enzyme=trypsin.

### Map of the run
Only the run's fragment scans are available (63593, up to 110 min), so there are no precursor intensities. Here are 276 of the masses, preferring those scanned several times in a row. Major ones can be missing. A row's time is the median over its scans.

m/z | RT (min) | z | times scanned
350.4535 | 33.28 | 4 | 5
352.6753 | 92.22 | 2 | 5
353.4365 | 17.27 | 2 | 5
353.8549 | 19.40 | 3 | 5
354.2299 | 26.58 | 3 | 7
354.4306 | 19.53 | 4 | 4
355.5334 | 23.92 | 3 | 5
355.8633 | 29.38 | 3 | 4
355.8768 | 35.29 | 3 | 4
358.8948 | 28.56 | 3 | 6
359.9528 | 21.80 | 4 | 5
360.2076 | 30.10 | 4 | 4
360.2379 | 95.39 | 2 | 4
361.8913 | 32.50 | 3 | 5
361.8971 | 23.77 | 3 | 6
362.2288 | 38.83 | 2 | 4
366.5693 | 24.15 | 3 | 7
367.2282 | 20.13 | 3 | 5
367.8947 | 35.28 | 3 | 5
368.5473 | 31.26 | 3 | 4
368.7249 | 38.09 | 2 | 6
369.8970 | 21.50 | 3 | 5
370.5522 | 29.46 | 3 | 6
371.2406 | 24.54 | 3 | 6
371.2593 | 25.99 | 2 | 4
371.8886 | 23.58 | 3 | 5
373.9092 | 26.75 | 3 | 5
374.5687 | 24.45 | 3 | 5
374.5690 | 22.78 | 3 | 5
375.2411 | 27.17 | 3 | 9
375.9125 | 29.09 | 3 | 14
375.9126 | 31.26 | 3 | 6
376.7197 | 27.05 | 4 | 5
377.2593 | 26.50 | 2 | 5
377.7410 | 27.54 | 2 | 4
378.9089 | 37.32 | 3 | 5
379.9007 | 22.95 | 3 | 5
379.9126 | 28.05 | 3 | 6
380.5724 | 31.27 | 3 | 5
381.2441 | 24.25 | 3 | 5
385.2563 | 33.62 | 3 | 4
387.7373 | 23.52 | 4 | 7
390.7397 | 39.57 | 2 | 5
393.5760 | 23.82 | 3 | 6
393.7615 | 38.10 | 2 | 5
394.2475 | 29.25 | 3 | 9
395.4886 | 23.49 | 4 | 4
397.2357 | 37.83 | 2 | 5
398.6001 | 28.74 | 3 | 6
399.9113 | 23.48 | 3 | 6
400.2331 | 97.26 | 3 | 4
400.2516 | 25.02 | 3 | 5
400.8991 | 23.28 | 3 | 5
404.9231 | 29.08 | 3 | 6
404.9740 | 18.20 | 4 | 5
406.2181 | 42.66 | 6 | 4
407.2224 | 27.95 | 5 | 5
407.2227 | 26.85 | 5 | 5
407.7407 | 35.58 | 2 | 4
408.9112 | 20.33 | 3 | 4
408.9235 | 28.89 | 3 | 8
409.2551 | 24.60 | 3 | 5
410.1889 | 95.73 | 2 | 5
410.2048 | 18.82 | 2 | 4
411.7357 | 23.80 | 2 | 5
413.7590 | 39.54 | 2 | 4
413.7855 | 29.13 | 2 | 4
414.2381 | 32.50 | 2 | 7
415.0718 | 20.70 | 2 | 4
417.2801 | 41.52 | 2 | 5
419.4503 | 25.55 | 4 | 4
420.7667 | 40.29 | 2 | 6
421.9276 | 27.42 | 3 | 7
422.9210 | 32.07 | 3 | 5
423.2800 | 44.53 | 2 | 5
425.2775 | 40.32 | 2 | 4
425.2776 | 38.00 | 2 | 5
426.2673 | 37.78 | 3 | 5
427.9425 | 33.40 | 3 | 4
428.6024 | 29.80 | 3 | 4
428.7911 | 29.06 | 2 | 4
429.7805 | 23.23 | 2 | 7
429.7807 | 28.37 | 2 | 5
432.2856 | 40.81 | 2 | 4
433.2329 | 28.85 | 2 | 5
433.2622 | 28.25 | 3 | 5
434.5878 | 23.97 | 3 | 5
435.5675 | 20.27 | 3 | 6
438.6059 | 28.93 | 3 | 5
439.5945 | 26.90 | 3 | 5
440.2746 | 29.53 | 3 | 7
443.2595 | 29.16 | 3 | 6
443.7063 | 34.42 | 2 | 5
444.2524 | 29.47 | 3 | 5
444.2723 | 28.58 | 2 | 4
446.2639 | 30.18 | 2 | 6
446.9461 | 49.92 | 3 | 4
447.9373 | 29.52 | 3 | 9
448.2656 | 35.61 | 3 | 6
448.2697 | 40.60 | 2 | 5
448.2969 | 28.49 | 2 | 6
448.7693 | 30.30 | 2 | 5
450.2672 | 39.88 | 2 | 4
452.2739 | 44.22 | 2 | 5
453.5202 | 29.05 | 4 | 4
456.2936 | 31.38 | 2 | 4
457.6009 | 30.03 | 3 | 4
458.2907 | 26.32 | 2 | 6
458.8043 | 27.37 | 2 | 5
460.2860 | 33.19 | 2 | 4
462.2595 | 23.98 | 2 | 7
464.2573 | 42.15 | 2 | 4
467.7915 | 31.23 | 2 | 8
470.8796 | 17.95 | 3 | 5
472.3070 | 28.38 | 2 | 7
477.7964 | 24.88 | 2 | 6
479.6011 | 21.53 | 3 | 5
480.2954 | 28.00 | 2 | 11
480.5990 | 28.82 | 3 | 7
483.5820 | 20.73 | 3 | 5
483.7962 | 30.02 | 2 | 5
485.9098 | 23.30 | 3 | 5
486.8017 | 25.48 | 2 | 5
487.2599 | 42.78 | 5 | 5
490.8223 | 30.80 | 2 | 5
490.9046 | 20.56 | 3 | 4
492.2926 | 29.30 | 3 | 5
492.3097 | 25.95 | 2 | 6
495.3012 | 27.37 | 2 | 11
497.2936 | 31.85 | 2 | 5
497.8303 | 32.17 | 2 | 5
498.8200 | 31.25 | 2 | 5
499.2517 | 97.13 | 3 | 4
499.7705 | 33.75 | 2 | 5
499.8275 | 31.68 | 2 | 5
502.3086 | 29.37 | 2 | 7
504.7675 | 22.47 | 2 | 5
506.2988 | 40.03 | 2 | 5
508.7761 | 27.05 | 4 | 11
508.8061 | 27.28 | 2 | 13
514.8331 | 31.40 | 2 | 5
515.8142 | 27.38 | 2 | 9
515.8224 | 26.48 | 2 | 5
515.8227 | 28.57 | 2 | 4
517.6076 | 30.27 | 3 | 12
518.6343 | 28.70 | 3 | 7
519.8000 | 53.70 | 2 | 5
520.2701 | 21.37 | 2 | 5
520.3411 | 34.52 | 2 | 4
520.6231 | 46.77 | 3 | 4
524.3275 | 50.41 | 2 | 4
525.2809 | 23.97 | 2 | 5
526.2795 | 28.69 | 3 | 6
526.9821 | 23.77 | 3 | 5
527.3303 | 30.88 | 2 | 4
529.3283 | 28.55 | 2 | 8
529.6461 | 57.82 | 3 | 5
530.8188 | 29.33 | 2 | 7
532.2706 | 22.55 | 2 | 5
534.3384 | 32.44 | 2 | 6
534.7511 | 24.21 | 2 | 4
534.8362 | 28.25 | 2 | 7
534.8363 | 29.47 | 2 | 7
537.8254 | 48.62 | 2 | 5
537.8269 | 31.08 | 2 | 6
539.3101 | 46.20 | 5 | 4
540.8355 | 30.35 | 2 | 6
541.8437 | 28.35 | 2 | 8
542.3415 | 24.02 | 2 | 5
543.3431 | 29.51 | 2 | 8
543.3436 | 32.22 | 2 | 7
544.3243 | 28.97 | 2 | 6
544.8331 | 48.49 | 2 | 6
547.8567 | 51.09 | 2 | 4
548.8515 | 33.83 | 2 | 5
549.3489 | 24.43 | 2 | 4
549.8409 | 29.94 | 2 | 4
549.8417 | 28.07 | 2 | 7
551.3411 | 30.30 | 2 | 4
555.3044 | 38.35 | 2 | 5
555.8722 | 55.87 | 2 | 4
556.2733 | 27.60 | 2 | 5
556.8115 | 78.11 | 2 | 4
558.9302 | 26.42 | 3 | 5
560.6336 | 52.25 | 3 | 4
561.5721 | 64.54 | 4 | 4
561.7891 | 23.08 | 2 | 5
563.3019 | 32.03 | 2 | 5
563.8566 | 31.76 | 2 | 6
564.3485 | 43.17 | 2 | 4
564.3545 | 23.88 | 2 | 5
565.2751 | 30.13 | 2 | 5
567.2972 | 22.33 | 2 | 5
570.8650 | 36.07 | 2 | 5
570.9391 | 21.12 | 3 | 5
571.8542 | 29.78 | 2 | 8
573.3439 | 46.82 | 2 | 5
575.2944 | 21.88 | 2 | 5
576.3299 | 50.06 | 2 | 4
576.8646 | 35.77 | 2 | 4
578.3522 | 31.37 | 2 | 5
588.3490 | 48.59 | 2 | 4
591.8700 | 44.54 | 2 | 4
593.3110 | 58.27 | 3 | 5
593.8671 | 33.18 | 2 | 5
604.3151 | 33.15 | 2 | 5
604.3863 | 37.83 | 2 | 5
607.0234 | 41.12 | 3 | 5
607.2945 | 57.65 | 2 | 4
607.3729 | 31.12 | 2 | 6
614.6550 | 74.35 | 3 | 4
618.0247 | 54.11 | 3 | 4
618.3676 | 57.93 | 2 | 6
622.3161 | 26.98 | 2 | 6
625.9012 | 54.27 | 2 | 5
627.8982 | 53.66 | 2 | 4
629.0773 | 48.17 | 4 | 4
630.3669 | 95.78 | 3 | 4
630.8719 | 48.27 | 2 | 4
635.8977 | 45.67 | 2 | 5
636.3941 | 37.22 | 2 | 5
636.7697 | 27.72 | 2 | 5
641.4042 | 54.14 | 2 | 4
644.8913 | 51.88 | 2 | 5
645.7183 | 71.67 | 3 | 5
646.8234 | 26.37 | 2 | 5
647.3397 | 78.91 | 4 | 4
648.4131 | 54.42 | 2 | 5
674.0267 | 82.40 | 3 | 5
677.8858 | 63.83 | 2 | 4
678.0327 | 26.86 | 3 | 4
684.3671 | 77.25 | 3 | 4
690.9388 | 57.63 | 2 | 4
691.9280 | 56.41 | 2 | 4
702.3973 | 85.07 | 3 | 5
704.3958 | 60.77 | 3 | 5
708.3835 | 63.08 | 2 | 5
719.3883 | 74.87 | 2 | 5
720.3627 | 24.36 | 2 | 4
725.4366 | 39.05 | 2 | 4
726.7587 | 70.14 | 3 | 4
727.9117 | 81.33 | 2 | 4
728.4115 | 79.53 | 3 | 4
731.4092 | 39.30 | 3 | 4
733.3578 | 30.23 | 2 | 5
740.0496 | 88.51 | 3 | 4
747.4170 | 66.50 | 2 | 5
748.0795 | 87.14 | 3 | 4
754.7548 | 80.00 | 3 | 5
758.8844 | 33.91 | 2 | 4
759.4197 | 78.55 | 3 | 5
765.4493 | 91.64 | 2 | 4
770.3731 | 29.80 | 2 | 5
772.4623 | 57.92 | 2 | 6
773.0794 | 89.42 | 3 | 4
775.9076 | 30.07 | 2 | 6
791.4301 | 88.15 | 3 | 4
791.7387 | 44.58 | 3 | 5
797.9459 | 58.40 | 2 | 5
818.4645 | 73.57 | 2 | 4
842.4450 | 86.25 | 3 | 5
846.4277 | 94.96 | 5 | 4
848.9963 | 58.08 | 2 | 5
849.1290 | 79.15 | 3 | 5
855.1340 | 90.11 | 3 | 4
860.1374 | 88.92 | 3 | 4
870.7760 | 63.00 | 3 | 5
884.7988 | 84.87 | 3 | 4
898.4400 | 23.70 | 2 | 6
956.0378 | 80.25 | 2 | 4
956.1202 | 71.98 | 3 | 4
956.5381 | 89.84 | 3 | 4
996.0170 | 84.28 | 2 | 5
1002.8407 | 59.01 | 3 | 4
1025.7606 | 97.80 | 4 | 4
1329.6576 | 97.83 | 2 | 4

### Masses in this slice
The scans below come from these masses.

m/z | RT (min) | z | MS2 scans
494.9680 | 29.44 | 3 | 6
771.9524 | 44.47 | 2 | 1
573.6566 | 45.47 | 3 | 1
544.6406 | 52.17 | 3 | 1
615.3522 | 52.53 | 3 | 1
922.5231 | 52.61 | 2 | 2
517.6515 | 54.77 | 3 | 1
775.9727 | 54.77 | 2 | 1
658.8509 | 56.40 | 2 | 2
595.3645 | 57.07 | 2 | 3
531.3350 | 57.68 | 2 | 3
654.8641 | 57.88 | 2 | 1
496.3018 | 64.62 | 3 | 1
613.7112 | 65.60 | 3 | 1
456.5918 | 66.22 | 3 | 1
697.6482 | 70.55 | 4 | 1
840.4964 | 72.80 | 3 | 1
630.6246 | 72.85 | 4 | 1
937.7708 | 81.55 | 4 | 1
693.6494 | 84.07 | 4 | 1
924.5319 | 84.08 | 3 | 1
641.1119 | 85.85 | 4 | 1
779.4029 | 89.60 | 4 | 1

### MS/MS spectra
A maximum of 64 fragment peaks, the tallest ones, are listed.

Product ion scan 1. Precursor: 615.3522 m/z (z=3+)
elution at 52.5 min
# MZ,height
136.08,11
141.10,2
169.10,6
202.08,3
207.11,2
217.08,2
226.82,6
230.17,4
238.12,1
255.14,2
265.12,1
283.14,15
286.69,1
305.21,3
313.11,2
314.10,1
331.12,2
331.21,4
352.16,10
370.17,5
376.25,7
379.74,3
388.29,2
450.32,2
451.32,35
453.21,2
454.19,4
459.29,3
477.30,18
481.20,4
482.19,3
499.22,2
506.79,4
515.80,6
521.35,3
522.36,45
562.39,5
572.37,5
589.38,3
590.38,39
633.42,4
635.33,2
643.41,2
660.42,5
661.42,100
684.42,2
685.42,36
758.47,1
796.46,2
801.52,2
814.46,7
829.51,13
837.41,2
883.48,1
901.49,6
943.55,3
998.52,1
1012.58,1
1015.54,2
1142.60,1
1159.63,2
Proposed peptide: [+304.2071]-ATIAPANSEYAK[+304.2071]
How sure: 99%
Peak identities:
- y1 +K[+304.2071], 451.32
- y2 +A, 522.36
- y3 +Y, 685.42
- y4 +E, 814.46
- y5 +S, 901.49
- y6 +N, 1015.54
- b1 +[+304.2071]-A, 376.25
- b2 +T, 477.30
- b3 +I, 590.38
- b4 +A, 661.42
- b5 +P, 758.47
- b6 +A, 829.51
- b7 +N, 943.55
- b9 +SE, 1159.63
- y4-18, 796.46
- y5-18, 883.48
- y6-17, 998.52
- b2-18, 459.29
- b3-18, 572.37
- b4-18, 643.41
- b8-18, 1012.58
- b9-17, 1142.60
- a3, 562.39
- a4, 633.42
- a6, 801.52
- int(AP-28), 141.10
- int(AP), 169.10
- int(NS), 202.08
- int(SE), 217.08
- int(PAN), 283.14
- int(NSE-18), 313.11
- int(NSE), 331.12
- int(PANS), 370.17
- int(PANSE), 499.22
- immonium Y, 136.08
- tag ion, 305.21

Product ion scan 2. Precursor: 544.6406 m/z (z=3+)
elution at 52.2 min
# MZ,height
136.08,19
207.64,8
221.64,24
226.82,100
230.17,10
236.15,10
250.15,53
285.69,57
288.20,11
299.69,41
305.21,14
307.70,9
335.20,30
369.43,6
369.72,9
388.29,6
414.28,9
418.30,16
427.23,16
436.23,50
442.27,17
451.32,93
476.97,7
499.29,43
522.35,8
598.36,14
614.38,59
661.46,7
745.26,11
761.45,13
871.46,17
Proposed peptide: [+304.2071]-HGVASDFYK[+304.2071]
How sure: 99%
Peak identities:
- y1 +K[+304.2071], 451.32
- y2 +Y, 614.38
- y2^2, 307.70
- y3 +F, 761.45
- b1 +[+304.2071]-H, 442.27
- b1^2, 221.64
- b2 +G, 499.29
- b2^2, 250.15
- b3 +V, 598.36
- b3^2, 299.69
- b4^2 +A, 335.20
- b6 +SD, 871.46
- b6^2, 436.23
- b5-18^2, 369.72
- b6-18^2, 427.23
- a1, 414.28
- immonium Y, 136.08
- tag ion, 305.21

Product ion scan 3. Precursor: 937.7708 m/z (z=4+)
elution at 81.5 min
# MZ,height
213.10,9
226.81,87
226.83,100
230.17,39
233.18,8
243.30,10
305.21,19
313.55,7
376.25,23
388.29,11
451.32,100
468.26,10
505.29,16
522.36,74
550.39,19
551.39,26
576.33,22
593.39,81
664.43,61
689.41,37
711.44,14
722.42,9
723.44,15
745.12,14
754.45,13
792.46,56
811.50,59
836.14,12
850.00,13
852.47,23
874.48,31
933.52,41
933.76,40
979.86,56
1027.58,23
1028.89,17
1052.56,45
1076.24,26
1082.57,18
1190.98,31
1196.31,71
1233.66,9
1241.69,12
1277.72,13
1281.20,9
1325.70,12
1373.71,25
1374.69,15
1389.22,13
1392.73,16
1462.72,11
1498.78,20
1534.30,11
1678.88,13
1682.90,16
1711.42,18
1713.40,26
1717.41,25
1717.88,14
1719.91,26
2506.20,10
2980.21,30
Proposed peptide: [+304.2071]-AEALYTEIAK[+304.2071]K[+304.2071]EDMNTTDFAAAK[+304.2071]
How sure: 99%
Peak identities:
- y1 +K[+304.2071], 451.32
- y2 +A, 522.36
- y3 +A, 593.39
- y4 +A, 664.43
- y5 +F, 811.50
- y7 +TD, 1027.58
- y10 +MNT, 1373.71
- y14^2, 1241.69
- b1 +[+304.2071]-A, 376.25
- b2 +E, 505.29
- b3 +A, 576.33
- b4 +L, 689.41
- b5 +Y, 852.47
- b7 +TE, 1082.57
- b10^2 +IAK[+304.2071], 850.00
- b13^3 +K[+304.2071]ED, 792.46
- b14^3 +M, 836.14
- b18^3, 979.86
- b19^3 +F, 1028.89
- b20^3 +A, 1052.56
- b21^3 +A, 1076.24
- b19-17^2, 1534.30
- p-17^4, 933.52
- tag ion, 305.21
- p-17^4 isotope, 933.76

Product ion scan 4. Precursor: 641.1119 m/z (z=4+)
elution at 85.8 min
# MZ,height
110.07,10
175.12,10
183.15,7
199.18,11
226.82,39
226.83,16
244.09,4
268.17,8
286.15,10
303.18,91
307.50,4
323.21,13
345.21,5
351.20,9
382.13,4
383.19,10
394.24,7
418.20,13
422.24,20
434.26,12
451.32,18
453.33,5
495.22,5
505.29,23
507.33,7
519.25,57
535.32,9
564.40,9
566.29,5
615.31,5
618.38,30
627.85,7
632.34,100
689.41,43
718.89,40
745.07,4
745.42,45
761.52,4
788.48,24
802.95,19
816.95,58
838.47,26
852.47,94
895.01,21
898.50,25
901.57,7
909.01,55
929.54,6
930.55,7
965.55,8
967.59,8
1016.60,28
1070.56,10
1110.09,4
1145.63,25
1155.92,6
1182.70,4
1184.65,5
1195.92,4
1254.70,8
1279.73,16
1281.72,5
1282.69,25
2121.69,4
Proposed peptide: [+304.2071]-EALAVLDEHPGPVALIITDQR
How sure: 99%
Peak identities:
- y1 +R, 175.12
- y2 +Q, 303.18
- y3 +D, 418.20
- y4 +T, 519.25
- y5 +I, 632.34
- y6 +I, 745.42
- y8 +AL, 929.54
- y12, 1279.73
- b1 +[+304.2071]-E, 434.26
- b2 +A, 505.29
- b3 +L, 618.38
- b4 +A, 689.41
- b5 +V, 788.48
- b6 +L, 901.57
- b7 +D, 1016.60
- b8 +E, 1145.63
- b9 +H, 1282.69
- b11^2 +PG, 718.89
- b13^2 +PV, 816.95
- b14^2 +A, 852.47
- b15^2 +L, 909.01
- b16^2 +I, 965.55
- y2-17, 286.15
- y5-17, 615.31
- a9, 1254.70
- int(DQ), 244.09
- int(PVA), 268.17
- int(PGPV), 351.20
- int(DEH), 382.13
- int(PGPVA), 422.24
- int(LDEH), 495.22
- int(PGPVAL), 535.32
- immonium H, 110.07
- y8 isotope, 930.55

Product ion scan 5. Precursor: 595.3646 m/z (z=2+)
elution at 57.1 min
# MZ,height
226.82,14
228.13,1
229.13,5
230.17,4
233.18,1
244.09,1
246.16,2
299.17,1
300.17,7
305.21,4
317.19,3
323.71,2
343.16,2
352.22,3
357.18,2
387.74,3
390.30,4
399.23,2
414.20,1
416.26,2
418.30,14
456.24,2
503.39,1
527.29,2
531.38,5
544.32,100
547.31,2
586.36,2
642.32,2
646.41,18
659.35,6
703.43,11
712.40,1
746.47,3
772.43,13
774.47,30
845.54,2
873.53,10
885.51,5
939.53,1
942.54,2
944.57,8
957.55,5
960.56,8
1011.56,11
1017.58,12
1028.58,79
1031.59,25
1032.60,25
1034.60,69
Proposed peptide: [+304.2071]-LIDGAVAAR
How sure: 99%
Peak identities:
- y2 +AR, 246.16
- y3 +A, 317.19
- y4 +V, 416.26
- y6 +GA, 544.32
- y7 +D, 659.35
- y8 +I, 772.43
- b1 +[+304.2071]-L, 418.30
- b2 +I, 531.38
- b3 +D, 646.41
- b4 +G, 703.43
- b5 +A, 774.47
- b6 +V, 873.53
- b7 +A, 944.57
- y2-17, 229.13
- y3-17, 300.17
- y4-17, 399.23
- y6-17, 527.29
- y7-17, 642.32
- a1, 390.30
- a2, 503.39
- a5, 746.47
- a6, 845.54
- p-18^2, 586.36
- int(GAV), 228.13
- int(DGA), 244.09
- int(GAVA), 299.17
- int(DGAV), 343.16
- int(IDGA), 357.18
- tag ion, 305.21

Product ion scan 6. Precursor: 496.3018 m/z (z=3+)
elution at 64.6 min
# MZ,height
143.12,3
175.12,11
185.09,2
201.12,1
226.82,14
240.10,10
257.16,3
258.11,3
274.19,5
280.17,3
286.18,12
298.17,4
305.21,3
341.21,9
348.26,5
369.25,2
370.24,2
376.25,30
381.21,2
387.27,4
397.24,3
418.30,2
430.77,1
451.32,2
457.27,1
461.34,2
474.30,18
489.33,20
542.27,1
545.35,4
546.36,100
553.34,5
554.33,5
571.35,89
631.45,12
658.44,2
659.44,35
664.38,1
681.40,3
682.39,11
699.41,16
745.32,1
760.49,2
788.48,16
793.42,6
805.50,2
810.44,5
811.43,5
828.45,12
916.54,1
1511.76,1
Proposed peptide: [+304.2071]-AIGIEQPSLVR
How sure: 99%
Peak identities:
- y1 +R, 175.12
- y2 +V, 274.19
- y3 +L, 387.27
- y4 +S, 474.30
- y5 +P, 571.35
- y5^2, 286.18
- y6 +Q, 699.41
- y7 +E, 828.45
- b1 +[+304.2071]-A, 376.25
- b2 +I, 489.33
- b3 +G, 546.36
- b4 +I, 659.44
- b5 +E, 788.48
- b6 +Q, 916.54
- y2-17, 257.16
- y3-17, 370.24
- y4-17, 457.27
- y5-18, 553.34
- y5-17, 554.33
- y6-18, 681.40
- y6-17, 682.39
- y6-18^2, 341.21
- y7-18, 810.44
- y7-17, 811.43
- a1, 348.26
- a2, 461.34
- a4, 631.45
- a5, 760.49
- int(PS), 185.09
- int(SL), 201.12
- int(EQ-18), 240.10
- int(EQ), 258.11
- int(PSL-18), 280.17
- int(PSL), 298.17
- int(PSLV), 397.24
- tag ion, 305.21

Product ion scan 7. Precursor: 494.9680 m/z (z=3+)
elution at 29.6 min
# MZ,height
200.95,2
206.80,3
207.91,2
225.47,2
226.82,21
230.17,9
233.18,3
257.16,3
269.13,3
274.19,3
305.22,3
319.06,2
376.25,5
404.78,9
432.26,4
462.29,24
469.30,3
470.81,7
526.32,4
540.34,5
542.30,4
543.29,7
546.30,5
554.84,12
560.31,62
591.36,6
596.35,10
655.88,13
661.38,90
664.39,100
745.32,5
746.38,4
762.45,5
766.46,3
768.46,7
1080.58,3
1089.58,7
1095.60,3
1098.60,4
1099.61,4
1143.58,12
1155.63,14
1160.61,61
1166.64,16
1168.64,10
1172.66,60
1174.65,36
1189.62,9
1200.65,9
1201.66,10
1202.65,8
Proposed peptide: [+304.2071]-AK[+304.2071]DQGTVR
How sure: 99%
Peak identities:
- y2 +VR, 274.19
- y4 +GT, 432.26
- y5 +Q, 560.31
- b1 +[+304.2071]-A, 376.25
- b2^2 +K[+304.2071], 404.78
- b3^2 +D, 462.29
- b4^2 +Q, 526.32
- b5^2 +G, 554.84
- y2-17, 257.16
- y5-18, 542.30
- y5-17, 543.29
- b6-18^2, 596.35
- tag ion, 305.22

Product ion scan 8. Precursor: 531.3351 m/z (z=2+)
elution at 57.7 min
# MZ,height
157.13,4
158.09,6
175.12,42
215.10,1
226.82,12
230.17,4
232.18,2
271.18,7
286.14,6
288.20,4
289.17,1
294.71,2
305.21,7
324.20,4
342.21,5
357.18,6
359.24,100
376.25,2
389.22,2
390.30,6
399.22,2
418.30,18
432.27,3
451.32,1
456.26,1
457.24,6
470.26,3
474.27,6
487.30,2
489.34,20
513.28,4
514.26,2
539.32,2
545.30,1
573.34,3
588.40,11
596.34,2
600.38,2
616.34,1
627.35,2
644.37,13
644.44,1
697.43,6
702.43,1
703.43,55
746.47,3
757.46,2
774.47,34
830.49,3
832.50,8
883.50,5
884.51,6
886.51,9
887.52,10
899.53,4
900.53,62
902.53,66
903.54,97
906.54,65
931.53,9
Proposed peptide: [+304.2071]-IAVDAIR
How sure: 99%
Peak identities:
- y1 +R, 175.12
- y2 +I, 288.20
- y3 +A, 359.24
- y4 +D, 474.27
- y5 +V, 573.34
- y6 +A, 644.37
- b1 +[+304.2071]-I, 418.30
- b2 +A, 489.34
- b3 +V, 588.40
- b4 +D, 703.43
- b5 +A, 774.47
- y1-17, 158.09
- y2-17, 271.18
- y3-17, 342.21
- y4-18, 456.26
- y4-17, 457.24
- y6-17, 627.35
- a1, 390.30
- a5, 746.47
- int(VD), 215.10
- int(AVD), 286.14
- int(AVDA), 357.18
- int(VDAI), 399.22
- tag ion, 305.21
Probable co-eluting peptide: [+304.2071]-AYGSTNPINVVR (3+), giving y4 487.30, b2 539.32, b3 596.34, y5 600.38, y6 697.43

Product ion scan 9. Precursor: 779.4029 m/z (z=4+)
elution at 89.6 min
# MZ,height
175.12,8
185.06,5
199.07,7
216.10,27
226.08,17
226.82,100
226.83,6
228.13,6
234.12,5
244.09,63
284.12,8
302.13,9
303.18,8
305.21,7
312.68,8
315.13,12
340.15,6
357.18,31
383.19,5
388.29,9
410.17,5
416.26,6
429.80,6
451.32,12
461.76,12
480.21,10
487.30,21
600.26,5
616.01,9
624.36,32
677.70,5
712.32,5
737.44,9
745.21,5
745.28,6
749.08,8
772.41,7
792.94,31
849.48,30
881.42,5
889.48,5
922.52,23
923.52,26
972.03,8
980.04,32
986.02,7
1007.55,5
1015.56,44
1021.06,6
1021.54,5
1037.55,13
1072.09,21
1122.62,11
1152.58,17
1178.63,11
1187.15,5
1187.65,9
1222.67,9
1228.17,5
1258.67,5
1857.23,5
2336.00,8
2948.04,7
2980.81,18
Proposed peptide: NELNEAAETLANFLK[+304.2071]DDANIHAIQR
How sure: 90%
Peak identities:
- y1 +R, 175.12
- y2 +Q, 303.18
- y3 +I, 416.26
- y4 +A, 487.30
- y5 +H, 624.36
- y5^2, 312.68
- y6 +I, 737.44
- y8 +AN, 922.52
- y8^2, 461.76
- y9 +D, 1037.55
- y10 +D, 1152.58
- y11^2 +K[+304.2071], 792.94
- y12^2 +L, 849.48
- y14^2 +NF, 980.04
- y15^2 +A, 1015.56
- y16^2 +L, 1072.09
- y17^2 +T, 1122.62
- y18^2 +E, 1187.15
- y19^2 +A, 1222.67
- b2 +NE, 244.09
- b3 +L, 357.18
- b5 +NE, 600.26
- y18-17^2, 1178.63
- b2-18, 226.08
- b3-17, 340.15
- a2, 216.10
- int(LN), 228.13
- int(AET-18), 284.12
- int(AET), 302.13
- int(NEA), 315.13
- tag ion, 305.21
- y8 isotope, 923.52
- y18^2 isotope, 1187.65

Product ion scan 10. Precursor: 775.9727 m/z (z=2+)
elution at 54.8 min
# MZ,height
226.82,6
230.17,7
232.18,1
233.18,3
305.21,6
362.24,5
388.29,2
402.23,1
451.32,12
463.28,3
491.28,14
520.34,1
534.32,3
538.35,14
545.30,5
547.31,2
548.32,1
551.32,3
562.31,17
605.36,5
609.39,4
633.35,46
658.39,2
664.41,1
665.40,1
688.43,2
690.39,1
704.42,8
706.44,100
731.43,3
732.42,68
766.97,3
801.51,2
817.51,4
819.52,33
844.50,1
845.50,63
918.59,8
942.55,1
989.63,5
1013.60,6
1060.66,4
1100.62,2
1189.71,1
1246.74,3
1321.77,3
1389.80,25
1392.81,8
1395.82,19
Proposed peptide: [+304.2071]-GEAAVLPASK[+304.2071]
How sure: 99%
Peak identities:
- y1 +K[+304.2071], 451.32
- y2 +S, 538.35
- y3 +A, 609.39
- y4 +P, 706.44
- y5 +L, 819.52
- y6 +V, 918.59
- y7 +A, 989.63
- y8 +A, 1060.66
- y9 +E, 1189.71
- b1 +[+304.2071]-G, 362.24
- b2 +E, 491.28
- b3 +A, 562.31
- b4 +A, 633.35
- b5 +V, 732.42
- b6 +L, 845.50
- b7 +P, 942.55
- b8 +A, 1013.60
- b9 +S, 1100.62
- y2-18, 520.34
- y4-18, 688.43
- y5-18, 801.51
- a2, 463.28
- a3, 534.32
- a4, 605.36
- a5, 704.42
- a6, 817.51
- p-18^2, 766.97
- tag ion, 305.21

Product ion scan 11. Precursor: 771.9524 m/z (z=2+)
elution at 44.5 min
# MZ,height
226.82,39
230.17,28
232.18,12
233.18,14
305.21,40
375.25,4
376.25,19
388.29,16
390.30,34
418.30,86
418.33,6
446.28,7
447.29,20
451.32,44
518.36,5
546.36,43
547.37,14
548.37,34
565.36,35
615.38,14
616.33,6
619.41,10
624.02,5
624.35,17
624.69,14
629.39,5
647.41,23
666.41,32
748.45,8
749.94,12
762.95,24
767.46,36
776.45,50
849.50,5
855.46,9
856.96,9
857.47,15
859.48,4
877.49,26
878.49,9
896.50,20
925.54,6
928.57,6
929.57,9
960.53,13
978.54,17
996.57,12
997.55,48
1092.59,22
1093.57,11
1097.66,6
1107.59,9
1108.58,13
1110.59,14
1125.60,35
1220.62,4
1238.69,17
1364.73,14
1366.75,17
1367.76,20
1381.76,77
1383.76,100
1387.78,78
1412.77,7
Proposed peptide: [+304.2071]-LQTETTNK[+304.2071]
How sure: 99%
Peak identities:
- y1 +K[+304.2071], 451.32
- y2 +N, 565.36
- y3 +T, 666.41
- y4 +T, 767.46
- y5 +E, 896.50
- y6 +T, 997.55
- y7 +Q, 1125.60
- b1 +[+304.2071]-L, 418.30
- b2 +Q, 546.36
- b3 +T, 647.41
- b4 +E, 776.45
- b5 +T, 877.49
- b6 +T, 978.54
- b7 +N, 1092.59
- y5-18, 878.49
- y7-18, 1107.59
- y7-17, 1108.58
- b3-18, 629.39
- b5-18, 859.48
- b6-18, 960.53
- a1, 390.30
- a2, 518.36
- a3, 619.41
- a4, 748.45
- a5, 849.50
- p-18^2, 762.95
- tag ion, 305.21
Probable co-eluting peptide: [+304.2071]-AAPAPAAAAPK[+304.2071] (2+), giving b2 447.29, y2 548.37, b4 615.38, b8 925.54, y7 929.57, b9 996.57, y9 1097.66

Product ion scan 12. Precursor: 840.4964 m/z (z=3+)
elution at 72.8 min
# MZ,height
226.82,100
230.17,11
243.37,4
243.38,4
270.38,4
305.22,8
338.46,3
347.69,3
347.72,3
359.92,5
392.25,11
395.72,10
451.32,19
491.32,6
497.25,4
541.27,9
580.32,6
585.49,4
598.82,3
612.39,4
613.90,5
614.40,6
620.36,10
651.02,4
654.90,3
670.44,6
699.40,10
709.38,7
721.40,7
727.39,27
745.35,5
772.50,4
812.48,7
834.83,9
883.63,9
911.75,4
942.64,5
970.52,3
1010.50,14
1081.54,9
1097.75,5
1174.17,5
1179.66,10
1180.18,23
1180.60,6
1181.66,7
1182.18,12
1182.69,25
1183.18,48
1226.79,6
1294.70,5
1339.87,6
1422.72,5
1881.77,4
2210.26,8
Proposed peptide: [+304.2071]-SVETSSDAVIETLK[+304.2071]K[+304.2071]
How sure: 99%
Peak identities:
- y1 +K[+304.2071], 451.32
- y2 +K[+304.2071], 883.63
- y4 +TL, 1097.75
- y5 +E, 1226.79
- y5^2, 613.90
- y6 +I, 1339.87
- y6^2, 670.44
- b1 +[+304.2071]-S, 392.25
- b2 +V, 491.32
- b3 +E, 620.36
- b4 +T, 721.40
- b7 +SSD, 1010.50
- b8 +A, 1081.54
- b9 +V, 1180.60
- b11 +IE, 1422.72
- p-17^3, 834.83
- tag ion, 305.22
- y5^2 isotope, 614.40

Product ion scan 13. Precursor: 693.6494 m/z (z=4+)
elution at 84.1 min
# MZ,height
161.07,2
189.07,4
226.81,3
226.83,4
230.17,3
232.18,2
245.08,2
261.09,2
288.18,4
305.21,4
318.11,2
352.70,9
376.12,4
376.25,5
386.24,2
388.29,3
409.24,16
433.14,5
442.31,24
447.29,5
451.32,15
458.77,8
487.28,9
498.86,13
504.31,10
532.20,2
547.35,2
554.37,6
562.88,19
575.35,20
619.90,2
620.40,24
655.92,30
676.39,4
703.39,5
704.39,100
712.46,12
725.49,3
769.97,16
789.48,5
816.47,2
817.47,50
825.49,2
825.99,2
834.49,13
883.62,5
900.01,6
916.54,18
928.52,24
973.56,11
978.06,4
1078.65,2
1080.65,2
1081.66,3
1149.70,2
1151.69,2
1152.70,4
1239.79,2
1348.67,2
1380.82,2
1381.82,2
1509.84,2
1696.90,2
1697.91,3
Proposed peptide: [+304.2071]-AAGAELVGMEDLADQIK[+304.2071]K[+304.2071]
How sure: 99%
Peak identities:
- y1 +K[+304.2071], 451.32
- y2 +K[+304.2071], 883.62
- y2^2, 442.31
- y3^2 +I, 498.86
- y4^2 +Q, 562.88
- y5 +D, 1239.79
- y5^2, 620.40
- y6^2 +A, 655.92
- y7^2 +L, 712.46
- y8^2 +D, 769.97
- y9^2 +E, 834.49
- y10^2 +M, 900.01
- y11^2 +G, 928.52
- y12^2 +V, 978.06
- b1 +[+304.2071]-A, 376.25
- b2 +A, 447.29
- b3 +G, 504.31
- b4 +A, 575.35
- b5 +E, 704.39
- b6 +L, 817.47
- b7 +V, 916.54
- b8 +G, 973.56
- b11 +MED, 1348.67
- y4-17^2, 554.37
- y9-18^2, 825.49
- a4, 547.35
- a5, 676.39
- a6, 789.48
- int(GM-28), 161.07
- int(GM), 189.07
- int(ED), 245.08
- int(ME), 261.09
- int(GME), 318.11
- int(MED), 376.12
- int(GMED), 433.14
- tag ion, 305.21
- y9-18^2 isotope, 825.99

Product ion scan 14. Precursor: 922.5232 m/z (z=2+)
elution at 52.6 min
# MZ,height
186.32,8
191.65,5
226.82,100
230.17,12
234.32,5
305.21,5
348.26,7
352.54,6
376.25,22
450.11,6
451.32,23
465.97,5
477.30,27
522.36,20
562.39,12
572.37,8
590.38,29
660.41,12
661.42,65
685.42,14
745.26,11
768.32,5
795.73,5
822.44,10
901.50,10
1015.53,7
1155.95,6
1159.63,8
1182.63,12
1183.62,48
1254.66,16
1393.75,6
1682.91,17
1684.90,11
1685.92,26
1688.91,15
Same neutral mass as scan 1, in a different charge state and at about the same time. Recurring here: scan 1's b2, b3, b4, b9, y1, y2, y3 and y5.
Proposed peptide: [+304.2071]-ATIAPANSEYAK[+304.2071]
How sure: 99%
Peak identities:
- y1 +K[+304.2071], 451.32
- y2 +A, 522.36
- y3 +Y, 685.42
- y5 +SE, 901.50
- y8 +PAN, 1183.62
- y9 +A, 1254.66
- b1 +[+304.2071]-A, 376.25
- b2 +T, 477.30
- b3 +I, 590.38
- b4 +A, 661.42
- b9, 1159.63
- b3-18, 572.37
- a1, 348.26
- a3, 562.39
- tag ion, 305.21

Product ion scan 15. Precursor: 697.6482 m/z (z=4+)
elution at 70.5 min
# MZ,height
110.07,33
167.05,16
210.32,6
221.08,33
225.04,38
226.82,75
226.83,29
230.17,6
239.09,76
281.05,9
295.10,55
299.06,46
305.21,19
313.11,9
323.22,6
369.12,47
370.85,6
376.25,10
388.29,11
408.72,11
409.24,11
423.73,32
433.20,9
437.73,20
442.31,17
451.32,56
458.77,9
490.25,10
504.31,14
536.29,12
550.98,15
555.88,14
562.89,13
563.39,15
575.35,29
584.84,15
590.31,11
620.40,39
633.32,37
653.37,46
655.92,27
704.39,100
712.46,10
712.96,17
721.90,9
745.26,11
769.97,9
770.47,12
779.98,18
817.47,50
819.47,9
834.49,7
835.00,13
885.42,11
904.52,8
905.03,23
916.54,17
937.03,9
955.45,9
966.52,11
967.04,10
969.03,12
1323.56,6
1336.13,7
Relative to scan 13, this peptide measures about 16.00 Da heavier. The peaks in common include scan 13's y1, y2^2, y4^2, y5^2, y6^2, y7^2, y8^2 and y9^2.
Proposed peptide: [+304.2071]-AAGAELVGM[+15.9949]EDLADQIK[+304.2071]K[+304.2071]
How sure: 99%
Peak identities:
- y1 +K[+304.2071], 451.32
- y2^2 +K[+304.2071], 442.31
- y4^2 +QI, 562.89
- y5^2 +D, 620.40
- y6^2 +A, 655.92
- y7^2 +L, 712.46
- y8^2 +D, 769.97
- y9^2 +E, 834.49
- b1 +[+304.2071]-A, 376.25
- b3 +AG, 504.31
- b4 +A, 575.35
- b5 +E, 704.39
- b6 +L, 817.47
- b7 +V, 916.54
- tag ion, 305.21
- y4^2 isotope, 563.39
- y7^2 isotope, 712.96
- y8^2 isotope, 770.47
- y9^2 isotope, 835.00

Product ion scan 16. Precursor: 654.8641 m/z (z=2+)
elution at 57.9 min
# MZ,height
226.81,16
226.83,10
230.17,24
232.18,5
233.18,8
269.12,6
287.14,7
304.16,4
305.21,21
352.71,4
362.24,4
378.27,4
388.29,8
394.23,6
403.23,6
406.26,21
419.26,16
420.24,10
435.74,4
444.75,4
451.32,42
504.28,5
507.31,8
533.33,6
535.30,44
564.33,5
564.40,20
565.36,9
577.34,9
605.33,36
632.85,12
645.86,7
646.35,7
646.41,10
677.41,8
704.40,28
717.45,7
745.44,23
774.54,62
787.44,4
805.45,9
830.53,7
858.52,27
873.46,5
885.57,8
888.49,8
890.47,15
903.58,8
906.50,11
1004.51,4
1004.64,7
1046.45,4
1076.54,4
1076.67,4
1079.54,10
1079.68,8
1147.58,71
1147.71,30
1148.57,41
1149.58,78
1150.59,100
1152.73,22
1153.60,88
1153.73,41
Proposed peptide: [+304.2071]-NWVTTVER
How sure: 99%
Peak identities:
- y2 +ER, 304.16
- y3 +V, 403.23
- y4 +T, 504.28
- y6^2 +VT, 352.71
- y7 +W, 890.47
- b1 +[+304.2071]-N, 419.26
- b2 +W, 605.33
- b3 +V, 704.40
- b4 +T, 805.45
- b5 +T, 906.50
- y2-17, 287.14
- y7-17, 873.46
- b4-18, 787.44
- b5-18, 888.49
- a2, 577.34
- p-18^2, 645.86
- p-17^2, 646.35
- tag ion, 305.21

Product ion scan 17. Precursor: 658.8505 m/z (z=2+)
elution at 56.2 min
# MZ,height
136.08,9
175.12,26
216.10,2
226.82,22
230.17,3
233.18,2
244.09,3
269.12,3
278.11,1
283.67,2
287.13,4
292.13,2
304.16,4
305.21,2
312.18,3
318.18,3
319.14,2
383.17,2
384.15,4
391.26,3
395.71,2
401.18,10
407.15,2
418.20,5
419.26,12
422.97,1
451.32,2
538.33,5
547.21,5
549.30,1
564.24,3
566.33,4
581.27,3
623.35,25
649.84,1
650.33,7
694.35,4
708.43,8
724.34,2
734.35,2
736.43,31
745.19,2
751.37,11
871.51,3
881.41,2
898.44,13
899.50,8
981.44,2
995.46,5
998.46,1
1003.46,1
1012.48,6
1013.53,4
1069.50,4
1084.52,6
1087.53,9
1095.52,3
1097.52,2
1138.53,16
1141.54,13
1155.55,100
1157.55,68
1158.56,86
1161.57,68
Proposed peptide: [+304.2071]-NFGLYNER
How sure: 99%
Peak identities:
- y1 +R, 175.12
- y2 +E, 304.16
- y3 +N, 418.20
- y4 +Y, 581.27
- y5 +L, 694.35
- y6 +G, 751.37
- y7 +F, 898.44
- b1 +[+304.2071]-N, 419.26
- b2 +F, 566.33
- b3 +G, 623.35
- b4 +L, 736.43
- b5 +Y, 899.50
- b6 +N, 1013.53
- y2-17, 287.13
- y3-17, 401.18
- y4-17, 564.24
- y6-17, 734.35
- y7-17, 881.41
- b2-17, 549.30
- a1, 391.26
- a2, 538.33
- a4, 708.43
- p-18^2, 649.84
- p-17^2, 650.33
- int(FGL), 318.18
- int(YNE), 407.15
- immonium Y, 136.08
- tag ion, 305.21

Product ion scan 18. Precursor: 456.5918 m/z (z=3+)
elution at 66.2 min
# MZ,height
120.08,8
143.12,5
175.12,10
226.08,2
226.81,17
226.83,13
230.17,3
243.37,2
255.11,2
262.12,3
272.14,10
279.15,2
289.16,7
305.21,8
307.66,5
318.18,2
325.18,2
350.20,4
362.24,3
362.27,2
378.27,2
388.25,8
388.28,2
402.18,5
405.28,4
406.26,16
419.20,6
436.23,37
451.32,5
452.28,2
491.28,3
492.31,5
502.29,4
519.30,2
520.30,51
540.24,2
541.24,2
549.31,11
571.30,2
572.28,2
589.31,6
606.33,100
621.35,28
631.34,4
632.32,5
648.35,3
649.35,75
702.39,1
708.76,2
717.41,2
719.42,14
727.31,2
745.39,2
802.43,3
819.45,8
Proposed peptide: [+304.2071]-TNELGLFNR
How sure: 65%
Close rivals: [+304.2071]-TNELGIFNR (prob. 35%)
These differ only by I and L, which have the same mass.
Peak identities under the best match:
- y1 +R, 175.12
- y2 +N, 289.16
- y3 +F, 436.23
- y4 +L, 549.31
- y5 +G, 606.33
- y6 +L, 719.42
- b1 +[+304.2071]-T, 406.26
- b2 +N, 520.30
- b3 +E, 649.35
- b5 +LG, 819.45
- y2-17, 272.14
- y3-17, 419.20
- y5-17, 589.31
- y6-17, 702.39
- b2-18, 502.29
- b3-18, 631.34
- b3-17, 632.32
- b5-17, 802.43
- a1, 378.27
- a2, 492.31
- a3, 621.35
- int(FN), 262.12
- int(GLF), 318.18
- immonium F, 120.08
- tag ion, 305.21

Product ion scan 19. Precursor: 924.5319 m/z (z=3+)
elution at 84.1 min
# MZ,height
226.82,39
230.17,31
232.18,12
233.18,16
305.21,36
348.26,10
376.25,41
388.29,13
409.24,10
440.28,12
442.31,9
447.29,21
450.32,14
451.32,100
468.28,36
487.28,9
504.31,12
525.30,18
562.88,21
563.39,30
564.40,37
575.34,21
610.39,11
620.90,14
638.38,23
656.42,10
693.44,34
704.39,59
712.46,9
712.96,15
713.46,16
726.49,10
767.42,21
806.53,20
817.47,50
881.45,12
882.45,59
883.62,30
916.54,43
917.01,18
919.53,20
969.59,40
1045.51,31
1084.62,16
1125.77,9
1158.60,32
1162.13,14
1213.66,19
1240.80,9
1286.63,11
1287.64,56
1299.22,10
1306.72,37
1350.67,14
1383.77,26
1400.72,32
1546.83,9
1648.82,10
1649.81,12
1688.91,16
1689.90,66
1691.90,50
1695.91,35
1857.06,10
The same neutral mass as scan 13, at another charge and at about the same time. Recurring here: that scan's b5, b6, b7, y1, y2, y2^2, y4^2 and y7^2.
Proposed peptide: [+304.2071]-AAGAELVGMEDLADQIK[+304.2071]K[+304.2071]
How sure: 99%
Peak identities:
- y1 +K[+304.2071], 451.32
- y2 +K[+304.2071], 883.62
- y2^2, 442.31
- y4^2 +QI, 562.88
- y7^2 +LAD, 712.46
- b1 +[+304.2071]-A, 376.25
- b2 +A, 447.29
- b3 +G, 504.31
- b4 +A, 575.34
- b5 +E, 704.39
- b6 +L, 817.47
- b7 +V, 916.54
- a1, 348.26
- tag ion, 305.21
- y4^2 isotope, 563.39
- y7^2 isotope, 712.96
- y7^2 2nd isotope, 713.46

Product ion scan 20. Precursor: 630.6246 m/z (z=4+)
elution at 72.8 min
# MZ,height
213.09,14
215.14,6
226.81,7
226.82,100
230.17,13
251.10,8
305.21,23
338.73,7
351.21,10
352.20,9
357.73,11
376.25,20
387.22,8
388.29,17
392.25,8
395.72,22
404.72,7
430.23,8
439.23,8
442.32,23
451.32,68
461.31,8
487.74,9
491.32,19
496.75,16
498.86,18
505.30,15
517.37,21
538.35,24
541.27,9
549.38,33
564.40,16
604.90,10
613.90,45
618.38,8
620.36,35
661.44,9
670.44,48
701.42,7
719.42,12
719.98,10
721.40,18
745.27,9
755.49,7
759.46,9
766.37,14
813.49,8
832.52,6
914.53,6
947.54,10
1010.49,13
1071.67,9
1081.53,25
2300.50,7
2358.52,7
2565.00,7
Same neutral mass as scan 12, at another charge and at about the same time. Recurring here: scan 12's b2, b3, b4, b7, b8, y1, y5^2 and y6^2.
Proposed peptide: [+304.2071]-SVETSSDAVIETLK[+304.2071]K[+304.2071]
How sure: 99%
Peak identities:
- y1 +K[+304.2071], 451.32
- y2^2 +K[+304.2071], 442.32
- y3^2 +L, 498.86
- y4^2 +T, 549.38
- y5^2 +E, 613.90
- y6^2 +I, 670.44
- y7^2 +V, 719.98
- y8^2 +A, 755.49
- b1 +[+304.2071]-S, 392.25
- b2 +V, 491.32
- b3 +E, 620.36
- b4 +T, 721.40
- b7 +SSD, 1010.49
- b8 +A, 1081.53
- y5-18^2, 604.90
- y6-18^2, 661.44
- int(TL), 215.14
- tag ion, 305.21

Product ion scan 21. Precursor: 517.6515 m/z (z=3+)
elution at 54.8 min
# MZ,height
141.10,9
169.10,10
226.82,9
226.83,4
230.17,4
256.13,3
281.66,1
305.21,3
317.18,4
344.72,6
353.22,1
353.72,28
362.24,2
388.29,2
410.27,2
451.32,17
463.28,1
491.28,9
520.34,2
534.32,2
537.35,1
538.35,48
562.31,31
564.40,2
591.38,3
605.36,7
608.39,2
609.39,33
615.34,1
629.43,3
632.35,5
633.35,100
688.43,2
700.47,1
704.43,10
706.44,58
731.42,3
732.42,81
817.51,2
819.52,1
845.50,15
The same neutral mass as scan 10, in a different charge state and at about the same time. Shared peaks include that scan's b4, b5, b6, y1, y2, y3, y4 and y5.
Proposed peptide: [+304.2071]-GEAAVLPASK[+304.2071]
How sure: 99%
Peak identities:
- y1 +K[+304.2071], 451.32
- y2 +S, 538.35
- y3 +A, 609.39
- y4 +P, 706.44
- y4^2, 353.72
- y5 +L, 819.52
- y5^2, 410.27
- b1 +[+304.2071]-G, 362.24
- b2 +E, 491.28
- b3 +A, 562.31
- b4 +A, 633.35
- b5 +V, 732.42
- b6 +L, 845.50
- y2-18, 520.34
- y3-18, 591.38
- y4-18, 688.43
- y4-18^2, 344.72
- b4-18, 615.34
- a2, 463.28
- a3, 534.32
- a4, 605.36
- a5, 704.43
- a6, 817.51
- int(PA-28), 141.10
- int(PA), 169.10
- int(PAS), 256.13
- tag ion, 305.21

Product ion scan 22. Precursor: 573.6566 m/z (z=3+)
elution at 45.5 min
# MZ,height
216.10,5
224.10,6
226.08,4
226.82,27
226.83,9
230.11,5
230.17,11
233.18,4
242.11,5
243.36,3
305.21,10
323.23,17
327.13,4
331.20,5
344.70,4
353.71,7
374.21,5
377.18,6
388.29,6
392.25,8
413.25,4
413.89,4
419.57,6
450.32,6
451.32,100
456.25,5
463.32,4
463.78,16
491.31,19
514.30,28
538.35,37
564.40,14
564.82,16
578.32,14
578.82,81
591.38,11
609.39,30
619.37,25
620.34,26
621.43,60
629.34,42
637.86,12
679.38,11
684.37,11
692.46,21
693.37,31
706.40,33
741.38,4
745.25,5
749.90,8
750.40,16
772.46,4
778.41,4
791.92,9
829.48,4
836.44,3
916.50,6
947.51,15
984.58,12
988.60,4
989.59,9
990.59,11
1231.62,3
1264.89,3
Proposed peptide: [+304.2071]-SVQSPSGYASK[+304.2071]
How sure: 99%
Peak identities:
- y1 +K[+304.2071], 451.32
- y2 +S, 538.35
- y3 +A, 609.39
- y4 +Y, 772.46
- y5 +G, 829.48
- y6 +S, 916.50
- b1 +[+304.2071]-S, 392.25
- b2 +V, 491.31
- b3 +Q, 619.37
- b4 +S, 706.40
- b7 +PSG, 947.51
- a2, 463.32
- a3, 591.38
- int(PSG-18), 224.10
- int(PSG), 242.11
- tag ion, 305.21

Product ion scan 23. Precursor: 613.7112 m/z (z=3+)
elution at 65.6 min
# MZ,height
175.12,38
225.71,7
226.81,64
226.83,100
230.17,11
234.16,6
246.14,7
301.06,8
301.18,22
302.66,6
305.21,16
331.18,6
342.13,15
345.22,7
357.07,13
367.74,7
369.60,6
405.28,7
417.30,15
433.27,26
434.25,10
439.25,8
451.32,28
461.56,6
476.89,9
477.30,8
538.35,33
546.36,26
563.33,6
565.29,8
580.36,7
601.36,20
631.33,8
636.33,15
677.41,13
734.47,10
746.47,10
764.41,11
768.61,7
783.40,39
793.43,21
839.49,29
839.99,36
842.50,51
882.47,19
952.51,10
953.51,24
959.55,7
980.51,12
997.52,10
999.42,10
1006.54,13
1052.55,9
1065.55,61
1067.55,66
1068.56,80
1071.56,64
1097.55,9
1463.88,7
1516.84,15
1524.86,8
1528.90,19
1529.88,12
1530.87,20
Proposed peptide: [+304.2071]-ATASELEILK[+304.2071]R
How sure: 30%
Close rivals: another sequence or form (prob. 70%)
Peak identities:
- y1 +R, 175.12
- y4^2 +ILK[+304.2071], 417.30
- y6^2 +LE, 538.35
- y10, 1463.88
- b2 +[+304.2071]-AT, 477.30
- b5 +ASE, 764.41
- b7 +LE, 1006.54
- tag ion, 305.21
Probable co-eluting peptide: [+304.2071]-EMAFVAVR (2+), giving y3 345.22, b3 636.33, b4 783.40, y7 793.43, b5 882.47, b6 953.51

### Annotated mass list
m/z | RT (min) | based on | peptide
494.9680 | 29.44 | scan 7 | [+304.2071]-AK[+304.2071]DQGTVR
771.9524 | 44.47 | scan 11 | [+304.2071]-LQTETTNK[+304.2071]
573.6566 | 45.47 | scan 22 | [+304.2071]-SVQSPSGYASK[+304.2071]
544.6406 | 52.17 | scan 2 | [+304.2071]-HGVASDFYK[+304.2071]
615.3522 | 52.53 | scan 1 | [+304.2071]-ATIAPANSEYAK[+304.2071]
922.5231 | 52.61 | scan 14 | [+304.2071]-ATIAPANSEYAK[+304.2071]
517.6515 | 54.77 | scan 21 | [+304.2071]-GEAAVLPASK[+304.2071]
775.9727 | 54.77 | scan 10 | [+304.2071]-GEAAVLPASK[+304.2071]
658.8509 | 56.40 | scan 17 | [+304.2071]-NFGLYNER
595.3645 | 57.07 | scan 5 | [+304.2071]-LIDGAVAAR
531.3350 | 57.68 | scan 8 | [+304.2071]-IAVDAIR
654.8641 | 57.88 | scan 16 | [+304.2071]-NWVTTVER
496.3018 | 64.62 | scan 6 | [+304.2071]-AIGIEQPSLVR
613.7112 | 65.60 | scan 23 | [+304.2071]-ATASELEILK[+304.2071]R (only a guess)
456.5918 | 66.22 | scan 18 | [+304.2071]-TNELGLFNR (I or L uncertain)
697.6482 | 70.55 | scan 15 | [+304.2071]-AAGAELVGM[+15.9949]EDLADQIK[+304.2071]K[+304.2071]
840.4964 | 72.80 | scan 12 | [+304.2071]-SVETSSDAVIETLK[+304.2071]K[+304.2071]
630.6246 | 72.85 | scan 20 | [+304.2071]-SVETSSDAVIETLK[+304.2071]K[+304.2071]
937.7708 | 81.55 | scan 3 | [+304.2071]-AEALYTEIAK[+304.2071]K[+304.2071]EDMNTTDFAAAK[+304.2071]
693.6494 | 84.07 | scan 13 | [+304.2071]-AAGAELVGMEDLADQIK[+304.2071]K[+304.2071]
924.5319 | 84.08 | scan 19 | [+304.2071]-AAGAELVGMEDLADQIK[+304.2071]K[+304.2071]
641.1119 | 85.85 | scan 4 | [+304.2071]-EALAVLDEHPGPVALIITDQR
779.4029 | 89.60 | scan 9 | NELNEAAETLANFLK[+304.2071]DDANIHAIQR